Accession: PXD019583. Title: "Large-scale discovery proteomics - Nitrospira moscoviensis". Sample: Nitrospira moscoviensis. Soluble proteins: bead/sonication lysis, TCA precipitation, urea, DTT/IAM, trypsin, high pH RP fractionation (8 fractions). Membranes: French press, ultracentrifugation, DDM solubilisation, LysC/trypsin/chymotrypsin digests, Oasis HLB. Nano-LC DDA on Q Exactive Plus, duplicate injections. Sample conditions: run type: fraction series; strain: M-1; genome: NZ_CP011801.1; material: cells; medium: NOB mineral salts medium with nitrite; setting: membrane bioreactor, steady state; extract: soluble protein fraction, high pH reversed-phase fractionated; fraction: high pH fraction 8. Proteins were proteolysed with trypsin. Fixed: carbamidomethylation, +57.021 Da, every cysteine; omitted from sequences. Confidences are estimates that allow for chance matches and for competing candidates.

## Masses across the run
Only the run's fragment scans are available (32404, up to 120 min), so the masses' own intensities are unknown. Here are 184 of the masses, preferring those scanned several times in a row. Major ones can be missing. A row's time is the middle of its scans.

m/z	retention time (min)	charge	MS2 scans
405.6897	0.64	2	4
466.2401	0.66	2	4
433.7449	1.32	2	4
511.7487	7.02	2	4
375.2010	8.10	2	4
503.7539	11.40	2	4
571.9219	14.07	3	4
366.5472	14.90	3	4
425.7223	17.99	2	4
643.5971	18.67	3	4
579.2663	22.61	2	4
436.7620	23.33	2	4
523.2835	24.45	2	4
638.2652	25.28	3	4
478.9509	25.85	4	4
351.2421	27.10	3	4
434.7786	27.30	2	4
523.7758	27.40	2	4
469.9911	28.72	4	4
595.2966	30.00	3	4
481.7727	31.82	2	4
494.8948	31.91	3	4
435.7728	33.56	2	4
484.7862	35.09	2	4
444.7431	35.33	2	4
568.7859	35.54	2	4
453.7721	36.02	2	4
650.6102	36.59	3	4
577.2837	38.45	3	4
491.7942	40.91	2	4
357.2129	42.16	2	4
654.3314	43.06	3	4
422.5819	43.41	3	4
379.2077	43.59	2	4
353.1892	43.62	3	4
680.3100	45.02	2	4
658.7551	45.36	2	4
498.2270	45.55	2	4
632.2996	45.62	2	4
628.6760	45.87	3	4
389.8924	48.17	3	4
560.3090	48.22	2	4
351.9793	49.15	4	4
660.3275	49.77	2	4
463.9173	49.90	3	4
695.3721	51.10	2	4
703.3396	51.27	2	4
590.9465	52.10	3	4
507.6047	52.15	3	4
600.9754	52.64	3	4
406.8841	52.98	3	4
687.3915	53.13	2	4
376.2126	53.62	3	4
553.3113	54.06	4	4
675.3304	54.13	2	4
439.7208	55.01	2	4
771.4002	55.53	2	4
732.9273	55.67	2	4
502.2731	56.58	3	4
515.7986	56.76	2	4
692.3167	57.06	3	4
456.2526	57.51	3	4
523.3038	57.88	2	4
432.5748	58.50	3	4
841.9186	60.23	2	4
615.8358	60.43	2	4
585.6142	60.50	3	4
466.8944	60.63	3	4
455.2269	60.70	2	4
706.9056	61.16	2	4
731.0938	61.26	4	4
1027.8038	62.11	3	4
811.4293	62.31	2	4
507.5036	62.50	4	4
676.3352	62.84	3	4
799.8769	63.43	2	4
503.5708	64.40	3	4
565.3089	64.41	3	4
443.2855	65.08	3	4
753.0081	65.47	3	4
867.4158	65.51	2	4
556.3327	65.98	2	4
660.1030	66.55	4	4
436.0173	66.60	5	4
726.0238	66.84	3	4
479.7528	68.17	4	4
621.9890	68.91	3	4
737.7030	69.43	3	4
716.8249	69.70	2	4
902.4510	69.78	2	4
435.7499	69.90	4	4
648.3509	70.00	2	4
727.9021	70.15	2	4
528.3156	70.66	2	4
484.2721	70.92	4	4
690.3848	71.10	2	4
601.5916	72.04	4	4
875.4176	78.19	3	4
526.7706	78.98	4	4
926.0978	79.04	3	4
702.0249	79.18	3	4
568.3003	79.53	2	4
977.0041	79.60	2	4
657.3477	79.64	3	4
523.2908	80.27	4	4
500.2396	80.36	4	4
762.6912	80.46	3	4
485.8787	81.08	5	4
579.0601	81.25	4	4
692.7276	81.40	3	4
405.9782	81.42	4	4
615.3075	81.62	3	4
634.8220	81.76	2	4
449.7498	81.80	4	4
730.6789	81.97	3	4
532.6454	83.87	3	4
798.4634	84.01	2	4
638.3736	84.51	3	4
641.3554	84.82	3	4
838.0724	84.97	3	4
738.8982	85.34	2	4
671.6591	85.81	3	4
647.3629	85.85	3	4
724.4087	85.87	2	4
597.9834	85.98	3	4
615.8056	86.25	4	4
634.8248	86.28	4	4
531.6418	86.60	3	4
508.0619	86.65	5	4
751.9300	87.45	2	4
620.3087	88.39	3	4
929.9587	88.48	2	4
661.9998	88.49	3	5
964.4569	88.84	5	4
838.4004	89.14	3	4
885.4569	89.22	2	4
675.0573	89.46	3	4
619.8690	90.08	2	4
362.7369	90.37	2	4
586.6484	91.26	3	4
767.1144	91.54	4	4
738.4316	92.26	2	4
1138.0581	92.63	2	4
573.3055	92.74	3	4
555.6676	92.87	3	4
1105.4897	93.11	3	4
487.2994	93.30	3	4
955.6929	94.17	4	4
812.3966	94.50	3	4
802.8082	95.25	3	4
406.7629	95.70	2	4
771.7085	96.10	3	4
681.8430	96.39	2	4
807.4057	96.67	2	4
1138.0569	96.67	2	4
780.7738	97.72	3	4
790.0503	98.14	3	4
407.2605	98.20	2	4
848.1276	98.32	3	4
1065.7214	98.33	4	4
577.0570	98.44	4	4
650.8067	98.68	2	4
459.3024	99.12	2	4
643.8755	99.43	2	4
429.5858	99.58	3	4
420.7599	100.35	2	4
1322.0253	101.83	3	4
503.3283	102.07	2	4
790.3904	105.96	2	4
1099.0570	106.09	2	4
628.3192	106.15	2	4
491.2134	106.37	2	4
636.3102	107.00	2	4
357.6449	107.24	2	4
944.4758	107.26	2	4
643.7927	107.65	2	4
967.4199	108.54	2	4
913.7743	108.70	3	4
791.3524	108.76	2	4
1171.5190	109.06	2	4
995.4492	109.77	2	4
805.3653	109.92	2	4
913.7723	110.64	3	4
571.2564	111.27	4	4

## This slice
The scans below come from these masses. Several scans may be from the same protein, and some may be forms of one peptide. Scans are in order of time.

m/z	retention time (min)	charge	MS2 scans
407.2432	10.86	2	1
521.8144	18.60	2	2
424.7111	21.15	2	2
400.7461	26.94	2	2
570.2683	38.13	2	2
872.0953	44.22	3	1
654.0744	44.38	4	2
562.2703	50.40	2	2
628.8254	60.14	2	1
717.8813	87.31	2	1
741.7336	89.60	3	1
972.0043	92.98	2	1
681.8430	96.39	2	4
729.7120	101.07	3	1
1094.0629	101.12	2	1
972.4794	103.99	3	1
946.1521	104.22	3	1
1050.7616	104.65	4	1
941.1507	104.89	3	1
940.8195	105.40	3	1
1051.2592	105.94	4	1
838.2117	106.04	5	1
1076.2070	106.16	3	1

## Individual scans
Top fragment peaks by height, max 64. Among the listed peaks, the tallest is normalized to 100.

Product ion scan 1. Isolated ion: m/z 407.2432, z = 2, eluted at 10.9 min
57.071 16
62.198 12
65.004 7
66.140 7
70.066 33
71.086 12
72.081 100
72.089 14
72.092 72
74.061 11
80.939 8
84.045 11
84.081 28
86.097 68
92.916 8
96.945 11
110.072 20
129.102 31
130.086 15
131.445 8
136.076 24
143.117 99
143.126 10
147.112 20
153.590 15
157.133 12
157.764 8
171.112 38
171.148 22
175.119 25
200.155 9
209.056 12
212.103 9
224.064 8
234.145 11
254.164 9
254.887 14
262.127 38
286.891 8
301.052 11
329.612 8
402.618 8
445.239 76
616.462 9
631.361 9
Peak assignments: {"147.112": "y1", "234.145": "y2", "445.239": "y4", "171.112": "b2", "129.102": "y1-H2O", "130.086": "y1-NH3", "143.117": "a2", "70.066": "imm. P", "72.081": "imm. V", "84.081": "imm. K-NH3"}
Peptide call: AVVVPNSK (good)
Source protein: STAS/SEC14 domain-containing protein (NITMOv2_1897, A0A0K2GCJ1)

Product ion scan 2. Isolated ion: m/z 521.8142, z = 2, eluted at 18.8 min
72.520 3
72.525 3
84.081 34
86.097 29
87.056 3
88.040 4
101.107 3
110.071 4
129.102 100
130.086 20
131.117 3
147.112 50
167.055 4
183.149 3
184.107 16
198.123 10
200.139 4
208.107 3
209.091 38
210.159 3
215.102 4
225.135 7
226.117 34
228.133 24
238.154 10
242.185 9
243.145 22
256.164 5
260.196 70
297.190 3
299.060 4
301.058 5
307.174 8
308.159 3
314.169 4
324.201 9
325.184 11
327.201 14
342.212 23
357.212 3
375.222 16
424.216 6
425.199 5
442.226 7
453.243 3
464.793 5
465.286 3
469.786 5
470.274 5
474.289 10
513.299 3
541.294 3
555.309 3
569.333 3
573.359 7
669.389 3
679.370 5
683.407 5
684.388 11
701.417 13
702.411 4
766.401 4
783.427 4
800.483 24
Peak assignments: {"147.112": "y1", "260.196": "y2", "375.222": "y3", "474.289": "y4", "573.359": "y5", "701.417": "y6", "800.483": "y7", "464.793": "y8++", "243.145": "b2", "342.212": "b3", "470.274": "b4", "569.333": "b5", "783.427": "b7", "129.102": "y1-H2O", "130.086": "y1-NH3", "242.185": "y2-H2O", "357.212": "y3-H2O", "683.407": "y6-H2O", "684.388": "y6-NH3", "225.135": "b2-H2O", "226.117": "b2-NH3", "324.201": "b3-H2O", "325.184": "b3-NH3", "453.243": "b4-NH3", "766.401": "b7-NH3", "87.056": "a1", "513.299": "precursor-NH3++", "200.139": "VQ-CO internal", "215.102": "VD internal", "228.133": "VQ internal", "314.169": "VVD internal", "327.201": "VQV internal", "442.226": "QVVD internal", "84.081": "imm. K-NH3", "86.097": "imm. L/I", "88.040": "imm. D", "101.107": "imm. K"}
Peptide call: NKVQVVDLK (firm)
Source protein: Glutamine synthetase (glnA, A0A0K2G9R8)

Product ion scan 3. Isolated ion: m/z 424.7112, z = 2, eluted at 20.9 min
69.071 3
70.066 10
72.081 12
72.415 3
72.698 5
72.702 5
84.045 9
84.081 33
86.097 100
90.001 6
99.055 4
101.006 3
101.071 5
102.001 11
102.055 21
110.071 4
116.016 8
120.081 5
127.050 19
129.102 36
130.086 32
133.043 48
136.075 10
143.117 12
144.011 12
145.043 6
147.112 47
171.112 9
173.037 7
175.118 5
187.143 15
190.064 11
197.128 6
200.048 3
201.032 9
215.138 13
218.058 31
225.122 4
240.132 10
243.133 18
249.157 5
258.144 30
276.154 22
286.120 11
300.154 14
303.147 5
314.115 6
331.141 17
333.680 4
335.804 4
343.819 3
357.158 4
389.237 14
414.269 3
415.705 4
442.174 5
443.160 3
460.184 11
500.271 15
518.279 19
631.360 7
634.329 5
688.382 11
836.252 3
Peak assignments: {"147.112": "y1", "276.154": "y2", "389.237": "y3", "518.279": "y4", "631.360": "y5", "688.382": "y6", "218.058": "b2", "331.141": "b3", "460.184": "b4", "129.102": "y1-H2O", "130.086": "y1-NH3", "258.144": "y2-H2O", "500.271": "y4-H2O", "200.048": "b2-H2O", "442.174": "b4-H2O", "133.043": "a1", "190.064": "a2", "303.147": "a3", "415.705": "precursor-H2O++", "143.117": "GI-CO internal", "171.112": "GI internal", "215.138": "IE-CO internal", "225.122": "IE-H2O internal", "243.133": "IE internal", "300.154": "GIE internal", "84.045": "imm. E-H2O", "84.081": "imm. K-NH3", "86.097": "imm. L/I", "102.055": "imm. E"}
Peptide call: CGIEIEK (firm)
Source protein: Glutamine synthetase (glnA, A0A0K2G9R8)

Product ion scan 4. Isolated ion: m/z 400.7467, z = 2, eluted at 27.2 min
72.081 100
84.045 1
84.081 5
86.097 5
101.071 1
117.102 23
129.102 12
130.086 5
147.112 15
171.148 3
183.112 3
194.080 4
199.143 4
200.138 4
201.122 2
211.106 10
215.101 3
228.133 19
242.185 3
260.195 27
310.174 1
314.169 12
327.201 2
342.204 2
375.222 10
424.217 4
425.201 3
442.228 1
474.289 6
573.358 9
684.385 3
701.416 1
Relative to scan 2, this peptide measures about 242.14 Da lighter. Recurring here: that scan's y1, y2, y3, y4, y5 and y6. Moved by the same mass: scan 2's b4 to 228.133 (b2 here), b5 to 327.201 (b3 here).
Peak assignments: {"147.112": "y1", "260.195": "y2", "375.222": "y3", "474.289": "y4", "573.358": "y5", "701.416": "y6", "228.133": "b2", "327.201": "b3", "129.102": "y1-H2O", "130.086": "y1-NH3", "242.185": "y2-H2O", "684.385": "y6-NH3", "342.204": "y6-H2O++", "211.106": "b2-NH3", "310.174": "b3-NH3", "200.138": "a2", "171.148": "VV-CO internal", "199.143": "VV internal", "215.101": "VD internal", "314.169": "VVD internal", "442.228": "QVVD internal", "72.081": "imm. V", "84.045": "imm. Q-NH3", "84.081": "imm. K-NH3", "86.097": "imm. L/I", "101.071": "imm. Q"}
Peptide call: VQVVDLK (firm)
Source protein: Glutamine synthetase (glnA, A0A0K2G9R8)

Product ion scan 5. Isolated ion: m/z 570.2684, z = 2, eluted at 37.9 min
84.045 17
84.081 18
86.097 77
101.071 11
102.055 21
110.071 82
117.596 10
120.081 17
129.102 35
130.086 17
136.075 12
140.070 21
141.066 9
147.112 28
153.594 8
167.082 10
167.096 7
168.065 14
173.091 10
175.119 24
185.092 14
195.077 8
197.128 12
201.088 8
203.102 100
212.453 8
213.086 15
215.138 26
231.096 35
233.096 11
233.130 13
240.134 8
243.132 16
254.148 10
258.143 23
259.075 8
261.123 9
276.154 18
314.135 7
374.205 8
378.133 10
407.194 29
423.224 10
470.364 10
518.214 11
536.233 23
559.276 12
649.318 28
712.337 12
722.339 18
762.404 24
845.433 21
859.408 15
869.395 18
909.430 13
Peak assignments: {"147.112": "y1", "276.154": "y2", "407.194": "y3", "536.233": "y4", "649.318": "y5", "762.404": "y6", "909.430": "y7", "231.096": "b2", "378.133": "b3", "129.102": "y1-H2O", "130.086": "y1-NH3", "258.143": "y2-H2O", "213.086": "b2-H2O", "314.135": "b3-CH4SO", "203.102": "a2", "215.138": "LE-CO internal", "233.130": "M[Oxidation]I-CO internal", "243.132": "LE internal", "261.123": "M[Oxidation]I internal", "84.045": "imm. E-H2O", "84.081": "imm. K-NH3", "86.097": "imm. L/I", "102.055": "imm. E"}
Peptide call: TEM[Oxidation]ILEMEK (firm)
Source protein: Glutamine synthetase (glnA, A0A0K2G9R8)

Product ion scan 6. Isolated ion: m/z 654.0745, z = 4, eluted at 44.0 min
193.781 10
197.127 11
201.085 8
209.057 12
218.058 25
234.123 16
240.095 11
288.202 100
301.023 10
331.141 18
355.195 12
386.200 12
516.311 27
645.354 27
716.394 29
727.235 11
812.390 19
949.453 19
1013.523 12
Peak assignments: {"288.202": "y2", "516.311": "y4", "645.354": "y5", "716.394": "y6", "218.058": "b2", "331.141": "b3", "949.453": "b17++", "386.200": "y3-NH3", "812.390": "b7-H2O", "201.085": "AE internal"}
Peptide call: CGIEIEKHHHEVATAGQAEIDIR (good)
Source protein: Glutamine synthetase (glnA, A0A0K2G9R8)

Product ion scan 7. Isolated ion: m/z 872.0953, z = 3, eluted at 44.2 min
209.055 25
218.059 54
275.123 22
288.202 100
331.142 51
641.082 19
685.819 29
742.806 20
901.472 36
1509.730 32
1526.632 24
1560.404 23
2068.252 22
Peak assignments: {"288.202": "y2", "901.472": "y8", "218.059": "b2", "331.142": "b3", "685.819": "b11++", "275.123": "HH internal"}
Peptide call: CGIEIEKHHHEVATAGQAEIDIR as its M+1 isotope (tentative)
Source protein: Glutamine synthetase (glnA, A0A0K2G9R8), if the peptide is right

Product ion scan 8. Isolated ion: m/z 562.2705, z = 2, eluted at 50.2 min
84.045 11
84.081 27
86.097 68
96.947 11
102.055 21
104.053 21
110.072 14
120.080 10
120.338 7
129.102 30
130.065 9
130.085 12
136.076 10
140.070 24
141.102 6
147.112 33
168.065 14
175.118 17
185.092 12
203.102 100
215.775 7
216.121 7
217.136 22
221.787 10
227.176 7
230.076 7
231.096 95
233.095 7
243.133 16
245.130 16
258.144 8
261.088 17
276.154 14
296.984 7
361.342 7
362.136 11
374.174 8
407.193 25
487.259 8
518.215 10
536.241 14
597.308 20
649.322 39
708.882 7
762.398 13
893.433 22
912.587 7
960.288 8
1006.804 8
Against scan 5, the neutral mass is about 16.00 Da lighter. Shared peaks include scan 5's b2, y1, y2, y3, y4, y5 and y6. Shifted by that mass: that scan's b3 to 362.136, y7 to 893.433.
Peak assignments: {"147.112": "y1", "276.154": "y2", "407.193": "y3", "536.241": "y4", "649.322": "y5", "762.398": "y6", "893.433": "y7", "231.096": "b2", "362.136": "b3", "129.102": "y1-H2O", "130.085": "y1-NH3", "258.144": "y2-H2O", "203.102": "a2", "217.136": "MI-CO internal", "227.176": "IL internal", "233.095": "EM-CO internal", "243.133": "LE internal", "245.130": "MI internal", "261.088": "EM internal", "374.174": "EMI internal", "487.259": "EMIL internal", "84.045": "imm. E-H2O", "84.081": "imm. K-NH3", "86.097": "imm. L/I", "102.055": "imm. E", "104.053": "imm. M"}
Peptide call: TEMILEMEK (firm)
Source protein: Glutamine synthetase (glnA, A0A0K2G9R8)

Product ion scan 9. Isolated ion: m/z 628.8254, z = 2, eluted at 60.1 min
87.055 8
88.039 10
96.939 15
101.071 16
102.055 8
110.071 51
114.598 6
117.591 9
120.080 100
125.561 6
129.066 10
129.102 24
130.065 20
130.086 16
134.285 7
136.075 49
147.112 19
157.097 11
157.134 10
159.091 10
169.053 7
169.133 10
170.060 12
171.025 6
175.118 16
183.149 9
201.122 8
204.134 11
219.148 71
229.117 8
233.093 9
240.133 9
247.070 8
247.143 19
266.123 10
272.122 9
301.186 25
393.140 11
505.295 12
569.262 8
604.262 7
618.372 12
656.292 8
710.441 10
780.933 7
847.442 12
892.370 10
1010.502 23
Peak assignments: {"147.112": "y1", "505.295": "y5", "618.372": "y6", "847.442": "y8", "1010.502": "y9", "247.143": "b2", "129.102": "y1-H2O", "130.086": "y1-NH3", "301.186": "y6-NH3++", "219.148": "a2", "201.122": "LS internal", "229.117": "DL internal", "393.140": "YND internal", "87.055": "imm. N", "88.039": "imm. D", "120.080": "imm. F", "136.075": "imm. Y"}
Peptide call: VFYNDLSSAIK (firm)
Source protein: STAS/SEC14 domain-containing protein (NITMOv2_1897, A0A0K2GCJ1)

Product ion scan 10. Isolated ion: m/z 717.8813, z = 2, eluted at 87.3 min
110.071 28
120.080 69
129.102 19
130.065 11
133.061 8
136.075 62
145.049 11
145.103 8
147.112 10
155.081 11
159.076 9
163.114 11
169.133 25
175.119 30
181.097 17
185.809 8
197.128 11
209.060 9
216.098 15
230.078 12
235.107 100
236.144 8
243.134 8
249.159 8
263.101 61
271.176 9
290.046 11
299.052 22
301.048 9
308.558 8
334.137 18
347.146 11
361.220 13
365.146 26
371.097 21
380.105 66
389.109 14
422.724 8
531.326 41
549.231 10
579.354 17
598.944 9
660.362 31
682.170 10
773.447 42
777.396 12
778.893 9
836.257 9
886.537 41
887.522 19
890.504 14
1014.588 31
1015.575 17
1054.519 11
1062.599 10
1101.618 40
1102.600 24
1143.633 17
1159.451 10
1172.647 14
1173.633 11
Peak assignments: {"175.119": "y1", "361.220": "y3", "531.326": "y5", "660.362": "y6", "773.447": "y7", "886.537": "y8", "1014.588": "y10", "1101.618": "y11", "1172.647": "y12", "263.101": "b2", "334.137": "b3", "549.231": "b6", "1173.633": "b12", "235.107": "a2", "159.076": "AS internal", "216.098": "ASG internal", "243.134": "IE internal", "120.080": "imm. F"}
Peptide call: DFASGALIEGIVSR (firm)
Source protein: Proteasome-associated ATPase (arc, A0A0K2GG68)

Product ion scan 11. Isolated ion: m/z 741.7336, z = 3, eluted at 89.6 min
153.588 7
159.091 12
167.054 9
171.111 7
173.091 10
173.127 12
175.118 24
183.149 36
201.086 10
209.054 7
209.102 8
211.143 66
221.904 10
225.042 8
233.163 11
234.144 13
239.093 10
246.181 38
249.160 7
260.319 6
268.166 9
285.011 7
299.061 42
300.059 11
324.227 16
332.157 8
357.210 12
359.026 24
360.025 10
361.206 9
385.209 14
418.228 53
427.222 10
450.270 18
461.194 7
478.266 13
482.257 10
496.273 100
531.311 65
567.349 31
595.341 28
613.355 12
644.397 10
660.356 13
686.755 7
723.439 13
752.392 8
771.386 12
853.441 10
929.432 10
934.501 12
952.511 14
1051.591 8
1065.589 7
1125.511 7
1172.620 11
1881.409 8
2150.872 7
Peak assignments: {"234.144": "y2", "660.356": "y6", "1172.620": "y11", "209.102": "b2", "752.392": "b7", "853.441": "b8", "427.222": "b8++", "952.511": "b9", "1051.591": "b10", "771.386": "y7-NH3", "478.266": "y9-NH3++", "934.501": "b9-H2O"}
Peptide call: AHITTIDTVVAEALQQAQVSK (good)
Source protein: tRNA N6-adenosine threonylcarbamoyltransferase (gcp, A0A0K2GC22)

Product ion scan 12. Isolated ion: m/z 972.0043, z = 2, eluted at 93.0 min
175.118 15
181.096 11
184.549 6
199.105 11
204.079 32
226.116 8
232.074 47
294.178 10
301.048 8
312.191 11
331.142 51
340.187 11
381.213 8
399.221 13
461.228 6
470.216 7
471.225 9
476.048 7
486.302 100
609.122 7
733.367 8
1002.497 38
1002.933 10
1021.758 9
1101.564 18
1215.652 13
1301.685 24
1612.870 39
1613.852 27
Peak assignments: {"175.118": "y1", "486.302": "y4", "1002.497": "y9", "1101.564": "y10", "1301.685": "y12", "1612.870": "y15", "232.074": "b2", "331.142": "b3", "204.079": "a2", "181.096": "PT-H2O internal", "199.105": "PT internal", "294.178": "PTL-H2O internal", "312.191": "PTL internal", "399.221": "PTLS internal"}
Peptide call: CAVPTLSLVGNVMDPITR (good)
Source protein: Glutamine synthetase (glnA, A0A0K2G9R8)

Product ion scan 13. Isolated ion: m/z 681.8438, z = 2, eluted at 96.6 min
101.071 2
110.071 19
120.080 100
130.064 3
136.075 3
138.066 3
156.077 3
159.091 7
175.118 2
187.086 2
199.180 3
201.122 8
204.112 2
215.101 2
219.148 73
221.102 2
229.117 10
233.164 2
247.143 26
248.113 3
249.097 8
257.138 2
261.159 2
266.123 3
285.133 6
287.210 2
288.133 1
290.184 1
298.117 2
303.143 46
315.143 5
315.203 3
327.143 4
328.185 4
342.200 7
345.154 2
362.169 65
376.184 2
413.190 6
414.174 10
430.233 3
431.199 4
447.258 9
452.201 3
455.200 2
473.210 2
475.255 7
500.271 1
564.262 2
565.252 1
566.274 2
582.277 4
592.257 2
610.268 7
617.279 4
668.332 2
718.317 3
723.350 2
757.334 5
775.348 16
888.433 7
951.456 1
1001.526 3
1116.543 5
Peak assignments: {"303.143": "y2", "431.199": "y3", "617.279": "y4", "718.317": "y5", "775.348": "y6", "888.433": "y7", "1001.526": "y8", "1116.543": "y9", "247.143": "b2", "362.169": "b3", "475.255": "b4", "285.133": "y2-H2O", "413.190": "y3-H2O", "414.174": "y3-NH3", "757.334": "y6-H2O", "219.148": "a2", "447.258": "a4", "201.122": "DL-CO internal", "215.101": "VD internal", "229.117": "DL internal", "266.123": "QH internal", "288.133": "TW internal", "315.143": "WQ internal", "327.143": "GTW-H2O internal", "328.185": "VDL internal", "342.200": "DLI internal", "345.154": "GTW internal", "452.201": "WQH internal", "473.210": "GTWQ internal", "101.071": "imm. Q", "110.071": "imm. H", "120.080": "imm. F", "159.091": "imm. W"}
Peptide call: FVDLIGTWQHF (firm)
Source protein: Glutamine synthetase (glnA, A0A0K2G9R8)

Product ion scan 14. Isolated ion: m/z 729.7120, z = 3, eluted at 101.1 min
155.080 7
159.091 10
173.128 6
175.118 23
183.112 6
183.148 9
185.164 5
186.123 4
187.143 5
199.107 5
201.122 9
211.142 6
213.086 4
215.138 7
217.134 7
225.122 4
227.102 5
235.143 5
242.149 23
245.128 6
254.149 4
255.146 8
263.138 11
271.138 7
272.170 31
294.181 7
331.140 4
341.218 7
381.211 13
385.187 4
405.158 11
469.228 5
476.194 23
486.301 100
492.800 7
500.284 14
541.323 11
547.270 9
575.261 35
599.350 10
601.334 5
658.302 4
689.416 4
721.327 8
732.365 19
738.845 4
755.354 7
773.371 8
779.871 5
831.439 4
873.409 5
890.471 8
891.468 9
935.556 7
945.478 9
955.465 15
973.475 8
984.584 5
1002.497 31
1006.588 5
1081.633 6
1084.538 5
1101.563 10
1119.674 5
Relative to scan 12, this peptide measures about 244.12 Da heavier. The peaks in common include scan 12's y1, y4, y9 and y10. Shifted by that mass: scan 12's b2 to 476.194 (b4 here), b3 to 575.261 (b5 here).
Peak assignments: {"175.118": "y1", "486.301": "y4", "601.334": "y5", "732.365": "y6", "831.439": "y7", "945.478": "y8", "1002.497": "y9", "1101.563": "y10", "245.128": "b2", "405.158": "b3", "476.194": "b4", "575.261": "b5", "773.371": "b7", "973.475": "b9", "186.123": "y3-H2O++", "235.143": "y4-NH3++", "1084.538": "y10-NH3", "755.354": "b7-H2O", "955.465": "b9-H2O", "217.134": "a2", "547.270": "a5", "173.128": "LS-CO internal", "183.112": "LS-H2O internal", "183.148": "PI-CO internal", "187.143": "TL-CO internal", "199.107": "PT internal", "201.122": "LS internal", "211.142": "PI internal", "213.086": "DP internal", "215.138": "TL internal", "271.138": "VGN internal", "331.140": "CAV internal"}
Peptide call: PFCAVPTLSLVGNVMDPITR (firm)
Source protein: Glutamine synthetase (glnA, A0A0K2G9R8)

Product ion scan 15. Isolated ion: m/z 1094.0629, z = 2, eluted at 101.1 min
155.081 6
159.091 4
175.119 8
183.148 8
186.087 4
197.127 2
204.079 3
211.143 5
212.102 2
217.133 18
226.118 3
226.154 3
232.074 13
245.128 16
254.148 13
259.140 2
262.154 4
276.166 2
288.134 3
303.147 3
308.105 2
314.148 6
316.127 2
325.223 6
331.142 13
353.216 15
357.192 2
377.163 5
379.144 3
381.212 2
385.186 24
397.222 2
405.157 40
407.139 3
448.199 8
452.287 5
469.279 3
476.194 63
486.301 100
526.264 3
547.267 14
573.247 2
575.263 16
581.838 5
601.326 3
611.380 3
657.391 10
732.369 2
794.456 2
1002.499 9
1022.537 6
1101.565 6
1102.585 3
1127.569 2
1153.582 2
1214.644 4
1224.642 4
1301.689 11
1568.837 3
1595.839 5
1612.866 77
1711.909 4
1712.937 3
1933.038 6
The same neutral mass as scan 14, at another charge and at about the same time. Shared peaks include scan 14's b4, b5, y1, y4, y5, y6, y9 and y10.
Peak assignments: {"175.119": "y1", "276.166": "y2", "486.301": "y4", "601.326": "y5", "732.369": "y6", "1002.499": "y9", "1101.565": "y10", "1214.644": "y11", "1301.689": "y12", "1612.866": "y15", "245.128": "b2", "405.157": "b3", "476.194": "b4", "575.263": "b5", "259.140": "y2-NH3", "469.279": "y4-NH3", "1595.839": "y15-NH3", "1224.642": "b12-H2O", "217.133": "a2", "377.163": "a3", "448.199": "a4", "547.267": "a5", "183.148": "PI-CO internal", "197.127": "VP internal", "204.079": "CA-CO internal", "211.143": "PI internal", "232.074": "CA internal", "308.105": "FC internal", "331.142": "CAV internal", "379.144": "FCA internal"}
Peptide call: PFCAVPTLSLVGNVMDPITR (firm)
Source protein: Glutamine synthetase (glnA, A0A0K2G9R8)

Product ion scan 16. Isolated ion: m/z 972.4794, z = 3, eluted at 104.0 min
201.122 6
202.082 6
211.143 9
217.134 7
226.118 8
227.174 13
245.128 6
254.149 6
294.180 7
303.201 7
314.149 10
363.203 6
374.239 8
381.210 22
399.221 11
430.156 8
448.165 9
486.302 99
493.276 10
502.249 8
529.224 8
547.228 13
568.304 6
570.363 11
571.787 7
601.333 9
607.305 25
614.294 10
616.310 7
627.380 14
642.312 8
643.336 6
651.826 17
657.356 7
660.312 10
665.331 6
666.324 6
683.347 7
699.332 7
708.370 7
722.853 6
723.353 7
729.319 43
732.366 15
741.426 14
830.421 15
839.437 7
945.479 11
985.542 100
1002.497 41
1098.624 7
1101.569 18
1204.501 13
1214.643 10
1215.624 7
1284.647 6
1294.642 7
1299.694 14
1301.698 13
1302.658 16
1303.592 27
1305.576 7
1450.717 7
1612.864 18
Relative to scan 14, this peptide measures about 728.30 Da heavier. Shared peaks include scan 14's y4, y5, y6, y8, y9 and y10. Shifted by that mass: that scan's b4 to 1204.501 (b11 here), b5 to 1303.592 (b12 here).
Peak assignments: {"486.302": "y4", "601.333": "y5", "732.366": "y6", "945.479": "y8", "1002.497": "y9", "1101.569": "y10", "1214.643": "y11", "1301.698": "y12", "1612.864": "y15", "614.294": "b6", "729.319": "b7", "1204.501": "b11", "1303.592": "b12", "1284.647": "y12-NH3", "399.221": "PTLS internal"}
Peptide call: PATACLDPFCAVPTLSLVGNVMDPITR (good)
Source protein: Glutamine synthetase (glnA, A0A0K2G9R8)

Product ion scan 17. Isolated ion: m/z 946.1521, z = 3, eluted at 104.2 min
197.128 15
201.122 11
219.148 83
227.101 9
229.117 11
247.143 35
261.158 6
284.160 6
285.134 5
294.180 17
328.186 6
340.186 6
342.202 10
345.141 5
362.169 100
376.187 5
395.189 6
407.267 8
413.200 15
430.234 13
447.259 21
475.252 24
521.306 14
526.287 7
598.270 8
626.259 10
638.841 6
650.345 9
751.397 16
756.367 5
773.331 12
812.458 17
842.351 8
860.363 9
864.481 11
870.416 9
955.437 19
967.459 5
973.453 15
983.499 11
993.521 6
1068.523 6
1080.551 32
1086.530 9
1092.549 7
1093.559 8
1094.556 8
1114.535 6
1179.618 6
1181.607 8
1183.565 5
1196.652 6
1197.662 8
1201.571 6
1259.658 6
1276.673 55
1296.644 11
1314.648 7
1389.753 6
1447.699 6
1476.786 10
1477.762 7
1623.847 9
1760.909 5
Compared with scan 13, the neutral mass is about 1473.76 Da heavier. Recurring here: that scan's b2, b3 and b4.
Peak assignments: {"294.180": "y2", "407.267": "y3", "521.306": "y4", "261.158": "y4++", "650.345": "y5", "751.397": "y6", "864.481": "y7", "993.521": "y8", "1080.551": "y9", "1179.618": "y10", "1276.673": "y11", "638.841": "y11++", "1389.753": "y12", "1476.786": "y13", "1623.847": "y14", "1760.909": "y15", "1181.607": "y20++", "247.143": "b2", "362.169": "b3", "475.252": "b4", "1447.699": "b12", "1259.658": "y11-NH3", "219.148": "a2", "447.259": "a4", "197.128": "PV internal", "201.122": "SI internal", "229.117": "DL internal", "284.160": "PVS internal", "285.134": "HF internal", "328.186": "VDL internal", "342.202": "DLI internal", "345.141": "TEN internal", "413.200": "PVSE internal", "526.287": "PVSEL internal"}
Peptide call: FVDLIGTW[Oxidation]QHFSIPVSELTENLFK (fair)
Source protein: Glutamine synthetase (glnA, A0A0K2G9R8), if the peptide is right

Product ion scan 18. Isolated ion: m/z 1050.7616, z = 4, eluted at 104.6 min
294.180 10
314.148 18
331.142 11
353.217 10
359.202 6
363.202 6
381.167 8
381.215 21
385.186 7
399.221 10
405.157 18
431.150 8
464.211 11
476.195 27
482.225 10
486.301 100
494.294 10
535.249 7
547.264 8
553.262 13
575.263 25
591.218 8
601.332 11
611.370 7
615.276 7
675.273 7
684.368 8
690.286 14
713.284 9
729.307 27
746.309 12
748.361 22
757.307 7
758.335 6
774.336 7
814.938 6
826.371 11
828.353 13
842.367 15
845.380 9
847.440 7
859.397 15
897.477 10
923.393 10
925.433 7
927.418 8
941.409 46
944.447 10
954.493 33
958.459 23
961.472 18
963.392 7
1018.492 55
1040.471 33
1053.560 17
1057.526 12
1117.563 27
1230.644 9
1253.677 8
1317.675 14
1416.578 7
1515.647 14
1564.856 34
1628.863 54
Peak assignments: {"486.301": "y4", "601.332": "y5", "748.361": "y6", "847.440": "y7", "961.472": "y8", "1018.492": "y9", "1117.563": "y10", "1230.644": "y11", "1317.675": "y12", "1628.863": "y15", "814.938": "y15++", "615.276": "b6", "746.309": "b7", "859.397": "b8", "958.459": "b9", "1057.526": "b10", "684.368": "y6-CH4SO", "897.477": "y8-CH4SO", "944.447": "y8-NH3", "954.493": "y9-CH4SO", "1053.560": "y10-CH4SO", "1253.677": "y12-CH4SO", "1564.856": "y15-CH4SO", "842.367": "b8-NH3", "331.142": "CAV internal", "399.221": "PTLS internal", "405.157": "PFC internal", "431.150": "NNSD internal", "476.195": "PFCA internal", "482.225": "PDPAT internal", "553.262": "PDPATA internal", "575.263": "PFCAV internal", "611.370": "PTLSLV internal"}
Peptide call: AINNSDMLVVPDPATACLDPFCAVPTLSLVGNVM[Oxidation]DPITR (good)
Source protein: Glutamine synthetase (glnA, A0A0K2G9R8)

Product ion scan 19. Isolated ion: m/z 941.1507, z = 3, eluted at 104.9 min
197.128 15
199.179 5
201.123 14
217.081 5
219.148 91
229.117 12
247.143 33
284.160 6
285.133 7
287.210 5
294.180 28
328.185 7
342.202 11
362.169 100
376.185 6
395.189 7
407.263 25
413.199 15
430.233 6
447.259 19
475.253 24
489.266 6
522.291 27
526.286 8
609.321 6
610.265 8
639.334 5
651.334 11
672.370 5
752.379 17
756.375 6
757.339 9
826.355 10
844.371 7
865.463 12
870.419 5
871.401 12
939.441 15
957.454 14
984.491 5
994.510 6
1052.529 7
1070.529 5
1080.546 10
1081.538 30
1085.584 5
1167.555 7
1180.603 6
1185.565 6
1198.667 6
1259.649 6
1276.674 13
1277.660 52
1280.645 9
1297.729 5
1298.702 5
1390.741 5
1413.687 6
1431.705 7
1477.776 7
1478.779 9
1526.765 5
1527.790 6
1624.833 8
Against scan 13, the neutral mass is about 1458.76 Da heavier. Shared peaks include scan 13's b2, b3 and b4.
Peak assignments: {"294.180": "y2", "407.263": "y3", "522.291": "y4", "651.334": "y5", "752.379": "y6", "865.463": "y7", "994.510": "y8", "1081.538": "y9", "1180.603": "y10", "1277.660": "y11", "639.334": "y11++", "1390.741": "y12", "1477.776": "y13", "1624.833": "y14", "247.143": "b2", "362.169": "b3", "475.253": "b4", "1431.705": "b12", "1259.649": "y11-H2O", "1413.687": "b12-H2O", "1526.765": "b13-H2O", "219.148": "a2", "447.259": "a4", "197.128": "PV internal", "201.123": "SI internal", "217.081": "SE internal", "229.117": "DL internal", "284.160": "PVS internal", "285.133": "HF internal", "328.185": "VDL internal", "342.202": "DLI internal", "376.185": "N[Deamidated]LF internal", "413.199": "PVSE internal", "526.286": "PVSEL internal", "1478.779": "y13 M+1"}
Peptide call: FVDLIGTWQHFSIPVSELTEN[Deamidated]LFK (firm)
Source protein: Glutamine synthetase (glnA, A0A0K2G9R8)

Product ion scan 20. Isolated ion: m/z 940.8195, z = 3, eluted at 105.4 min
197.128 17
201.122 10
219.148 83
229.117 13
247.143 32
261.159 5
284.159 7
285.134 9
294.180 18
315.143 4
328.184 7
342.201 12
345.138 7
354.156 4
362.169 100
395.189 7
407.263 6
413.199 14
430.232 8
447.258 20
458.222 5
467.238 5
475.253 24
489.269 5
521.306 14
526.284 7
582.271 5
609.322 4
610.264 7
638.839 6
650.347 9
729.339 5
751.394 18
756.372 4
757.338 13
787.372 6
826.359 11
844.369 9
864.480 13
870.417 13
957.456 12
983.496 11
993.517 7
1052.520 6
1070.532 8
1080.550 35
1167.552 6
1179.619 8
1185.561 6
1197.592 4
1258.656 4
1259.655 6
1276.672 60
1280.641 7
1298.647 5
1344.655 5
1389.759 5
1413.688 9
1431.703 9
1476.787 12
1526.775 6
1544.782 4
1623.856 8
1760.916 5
Against scan 19, this peptide measures about 0.99 Da lighter. The peaks in common include scan 19's b2, b3, b4, b12, y2 and y3. Shifted by that mass: scan 19's y4 to 521.306, y5 to 650.347, y6 to 751.394, y7 to 864.480, y8 to 993.517.
Peak assignments: {"294.180": "y2", "407.263": "y3", "521.306": "y4", "261.159": "y4++", "650.347": "y5", "751.394": "y6", "864.480": "y7", "993.517": "y8", "1080.550": "y9", "1179.619": "y10", "1276.672": "y11", "638.839": "y11++", "1389.759": "y12", "1476.787": "y13", "1623.856": "y14", "1760.916": "y15", "247.143": "b2", "362.169": "b3", "475.253": "b4", "1197.592": "b10", "1344.655": "b11", "1431.703": "b12", "1544.782": "b13", "1258.656": "y11-H2O", "1259.655": "y11-NH3", "1413.688": "b12-H2O", "1526.775": "b13-H2O", "219.148": "a2", "447.258": "a4", "197.128": "PV internal", "201.122": "SI internal", "229.117": "DL internal", "284.159": "PVS internal", "285.134": "HF internal", "315.143": "WQ internal", "328.184": "VDL internal", "342.201": "DLI internal", "345.138": "TEN internal", "413.199": "PVSE internal", "458.222": "LTEN internal", "526.284": "PVSEL internal"}
Peptide call: FVDLIGTWQHFSIPVSELTENLFK (firm)
Source protein: Glutamine synthetase (glnA, A0A0K2G9R8)

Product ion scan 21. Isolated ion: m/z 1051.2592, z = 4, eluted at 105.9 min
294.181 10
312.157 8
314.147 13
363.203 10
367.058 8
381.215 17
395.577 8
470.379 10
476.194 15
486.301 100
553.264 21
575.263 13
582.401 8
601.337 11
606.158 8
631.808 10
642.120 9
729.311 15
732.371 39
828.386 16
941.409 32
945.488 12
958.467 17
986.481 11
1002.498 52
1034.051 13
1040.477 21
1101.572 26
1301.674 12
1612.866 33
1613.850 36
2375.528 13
Peak assignments: {"486.301": "y4", "601.337": "y5", "732.371": "y6", "945.488": "y8", "1002.498": "y9", "1101.572": "y10", "1301.674": "y12", "1612.866": "y15", "312.157": "VPD internal", "476.194": "PFCA internal", "553.264": "PDPATA internal", "575.263": "PFCAV internal"}
Peptide call: AINN[Deamidated]SDM[Oxidation]LVVPDPATACLDPFCAVPTLSLVGNVMDPITR as its M+1 isotope (speculative); else AIN[Deamidated]NSDM[Oxidation]LVVPDPATACLDPFCAVPTLSLVGNVMDPITR as its M+1 isotope (speculative)
Source protein: Glutamine synthetase (glnA, A0A0K2G9R8), if the peptide is right

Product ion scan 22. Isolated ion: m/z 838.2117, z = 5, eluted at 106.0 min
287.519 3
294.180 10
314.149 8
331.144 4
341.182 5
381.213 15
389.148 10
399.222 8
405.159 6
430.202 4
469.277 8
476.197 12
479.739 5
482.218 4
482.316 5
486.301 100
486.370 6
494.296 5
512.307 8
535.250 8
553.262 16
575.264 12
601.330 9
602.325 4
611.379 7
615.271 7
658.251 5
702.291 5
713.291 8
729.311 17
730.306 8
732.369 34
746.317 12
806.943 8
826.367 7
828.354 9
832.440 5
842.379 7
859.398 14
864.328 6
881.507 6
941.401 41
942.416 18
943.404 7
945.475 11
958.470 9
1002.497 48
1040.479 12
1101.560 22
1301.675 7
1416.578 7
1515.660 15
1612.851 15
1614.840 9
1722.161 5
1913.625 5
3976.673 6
Peak assignments: {"486.301": "y4", "601.330": "y5", "732.369": "y6", "945.475": "y8", "1002.497": "y9", "1101.560": "y10", "1301.675": "y12", "1612.851": "y15", "806.943": "y15++", "615.271": "b6", "746.317": "b7", "859.398": "b8", "958.470": "b9", "469.277": "y4-NH3", "842.379": "b8-NH3", "331.144": "CAV internal", "341.182": "PATA internal", "389.148": "CLD internal", "399.222": "PTLS internal", "405.159": "PFC internal", "476.197": "PFCA internal", "512.307": "PTLSL internal", "553.262": "PDPATA internal", "575.264": "PFCAV internal"}
Peptide call: AINNSDMLVVPDPATACLDPFCAVPTLSLVGNVMDPITR as its M+3 isotope (good)
Source protein: Glutamine synthetase (glnA, A0A0K2G9R8)

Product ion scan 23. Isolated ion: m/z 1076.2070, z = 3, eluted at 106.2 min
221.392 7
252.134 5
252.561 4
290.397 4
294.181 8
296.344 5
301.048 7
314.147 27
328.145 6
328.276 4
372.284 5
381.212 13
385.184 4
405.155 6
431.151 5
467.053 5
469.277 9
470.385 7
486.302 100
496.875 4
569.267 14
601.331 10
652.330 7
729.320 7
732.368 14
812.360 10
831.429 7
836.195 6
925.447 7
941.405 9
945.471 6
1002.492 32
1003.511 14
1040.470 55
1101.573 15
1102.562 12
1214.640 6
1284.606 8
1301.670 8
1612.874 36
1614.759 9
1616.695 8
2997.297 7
Against scan 16, this peptide measures about 311.18 Da heavier. Recurring here: scan 16's y5, y6, y8, y9, y10, y11, y12 and y15. Shifted by that mass: scan 16's b12 to 1614.759 (b15 here).
Peak assignments: {"486.302": "y4", "601.331": "y5", "732.368": "y6", "831.429": "y7", "945.471": "y8", "1002.492": "y9", "1101.573": "y10", "1214.640": "y11", "1301.670": "y12", "1612.874": "y15", "652.330": "b7", "812.360": "b8", "925.447": "b9", "1040.470": "b10", "1284.606": "b12", "1614.759": "b15", "469.277": "y4-NH3", "405.155": "PFC internal"}
Peptide call: VPDPATACLDPFCAVPTLSLVGNVMDPITR (good)
Source protein: Glutamine synthetase (glnA, A0A0K2G9R8)

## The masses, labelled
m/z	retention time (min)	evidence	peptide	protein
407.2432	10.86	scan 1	AVVVPNSK	STAS/SEC14 domain-containing protein (A0A0K2GCJ1)
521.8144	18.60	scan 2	NKVQVVDLK	glnA
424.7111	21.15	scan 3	CGIEIEK	glnA
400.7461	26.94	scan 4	VQVVDLK	glnA
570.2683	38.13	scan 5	TEM[Oxidation]ILEMEK	glnA
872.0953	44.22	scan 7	CGIEIEKHHHEVATAGQAEIDIR as its M+1 isotope (uncertain)	glnA, if the peptide is right
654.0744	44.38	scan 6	CGIEIEKHHHEVATAGQAEIDIR	glnA
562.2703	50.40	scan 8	TEMILEMEK	glnA
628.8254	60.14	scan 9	VFYNDLSSAIK	STAS/SEC14 domain-containing protein (A0A0K2GCJ1)
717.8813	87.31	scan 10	DFASGALIEGIVSR	arc
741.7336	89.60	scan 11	AHITTIDTVVAEALQQAQVSK	gcp
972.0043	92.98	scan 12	CAVPTLSLVGNVMDPITR	glnA
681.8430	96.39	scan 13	FVDLIGTWQHF	glnA
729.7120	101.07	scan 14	PFCAVPTLSLVGNVMDPITR	glnA
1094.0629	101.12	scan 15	PFCAVPTLSLVGNVMDPITR	glnA
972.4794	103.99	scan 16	PATACLDPFCAVPTLSLVGNVMDPITR	glnA
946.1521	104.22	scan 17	FVDLIGTW[Oxidation]QHFSIPVSELTENLFK (uncertain)	glnA, if the peptide is right
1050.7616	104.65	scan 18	AINNSDMLVVPDPATACLDPFCAVPTLSLVGNVM[Oxidation]DPITR	glnA
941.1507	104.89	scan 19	FVDLIGTWQHFSIPVSELTEN[Deamidated]LFK	glnA
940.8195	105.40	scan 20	FVDLIGTWQHFSIPVSELTENLFK	glnA
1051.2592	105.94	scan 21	AINN[Deamidated]SDM[Oxidation]LVVPDPATACLDPFCAVPTLSLVGNVMDPITR as its M+1 isotope (only a guess)	glnA, if the peptide is right
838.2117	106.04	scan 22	AINNSDMLVVPDPATACLDPFCAVPTLSLVGNVMDPITR as its M+3 isotope	glnA
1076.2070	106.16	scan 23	VPDPATACLDPFCAVPTLSLVGNVMDPITR	glnA

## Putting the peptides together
- Scans 1 and 9: 2 peptides of STAS/SEC14 domain-containing protein (NITMOv2_1897, A0A0K2GCJ1). These scans cover residues 79-86 and 102-112 of its 119 residues.
- Scans 2, 3, 4, 5, 6, 8, 12, 13, 14, 15, 16, 18, 19, 20, 22 and 23: 12 peptides of Glutamine synthetase (glnA, A0A0K2G9R8). These scans cover residues 13-45, 60-98 and 192-223 of its 469 residues. Scans 7, 17 and 21 may belong here too.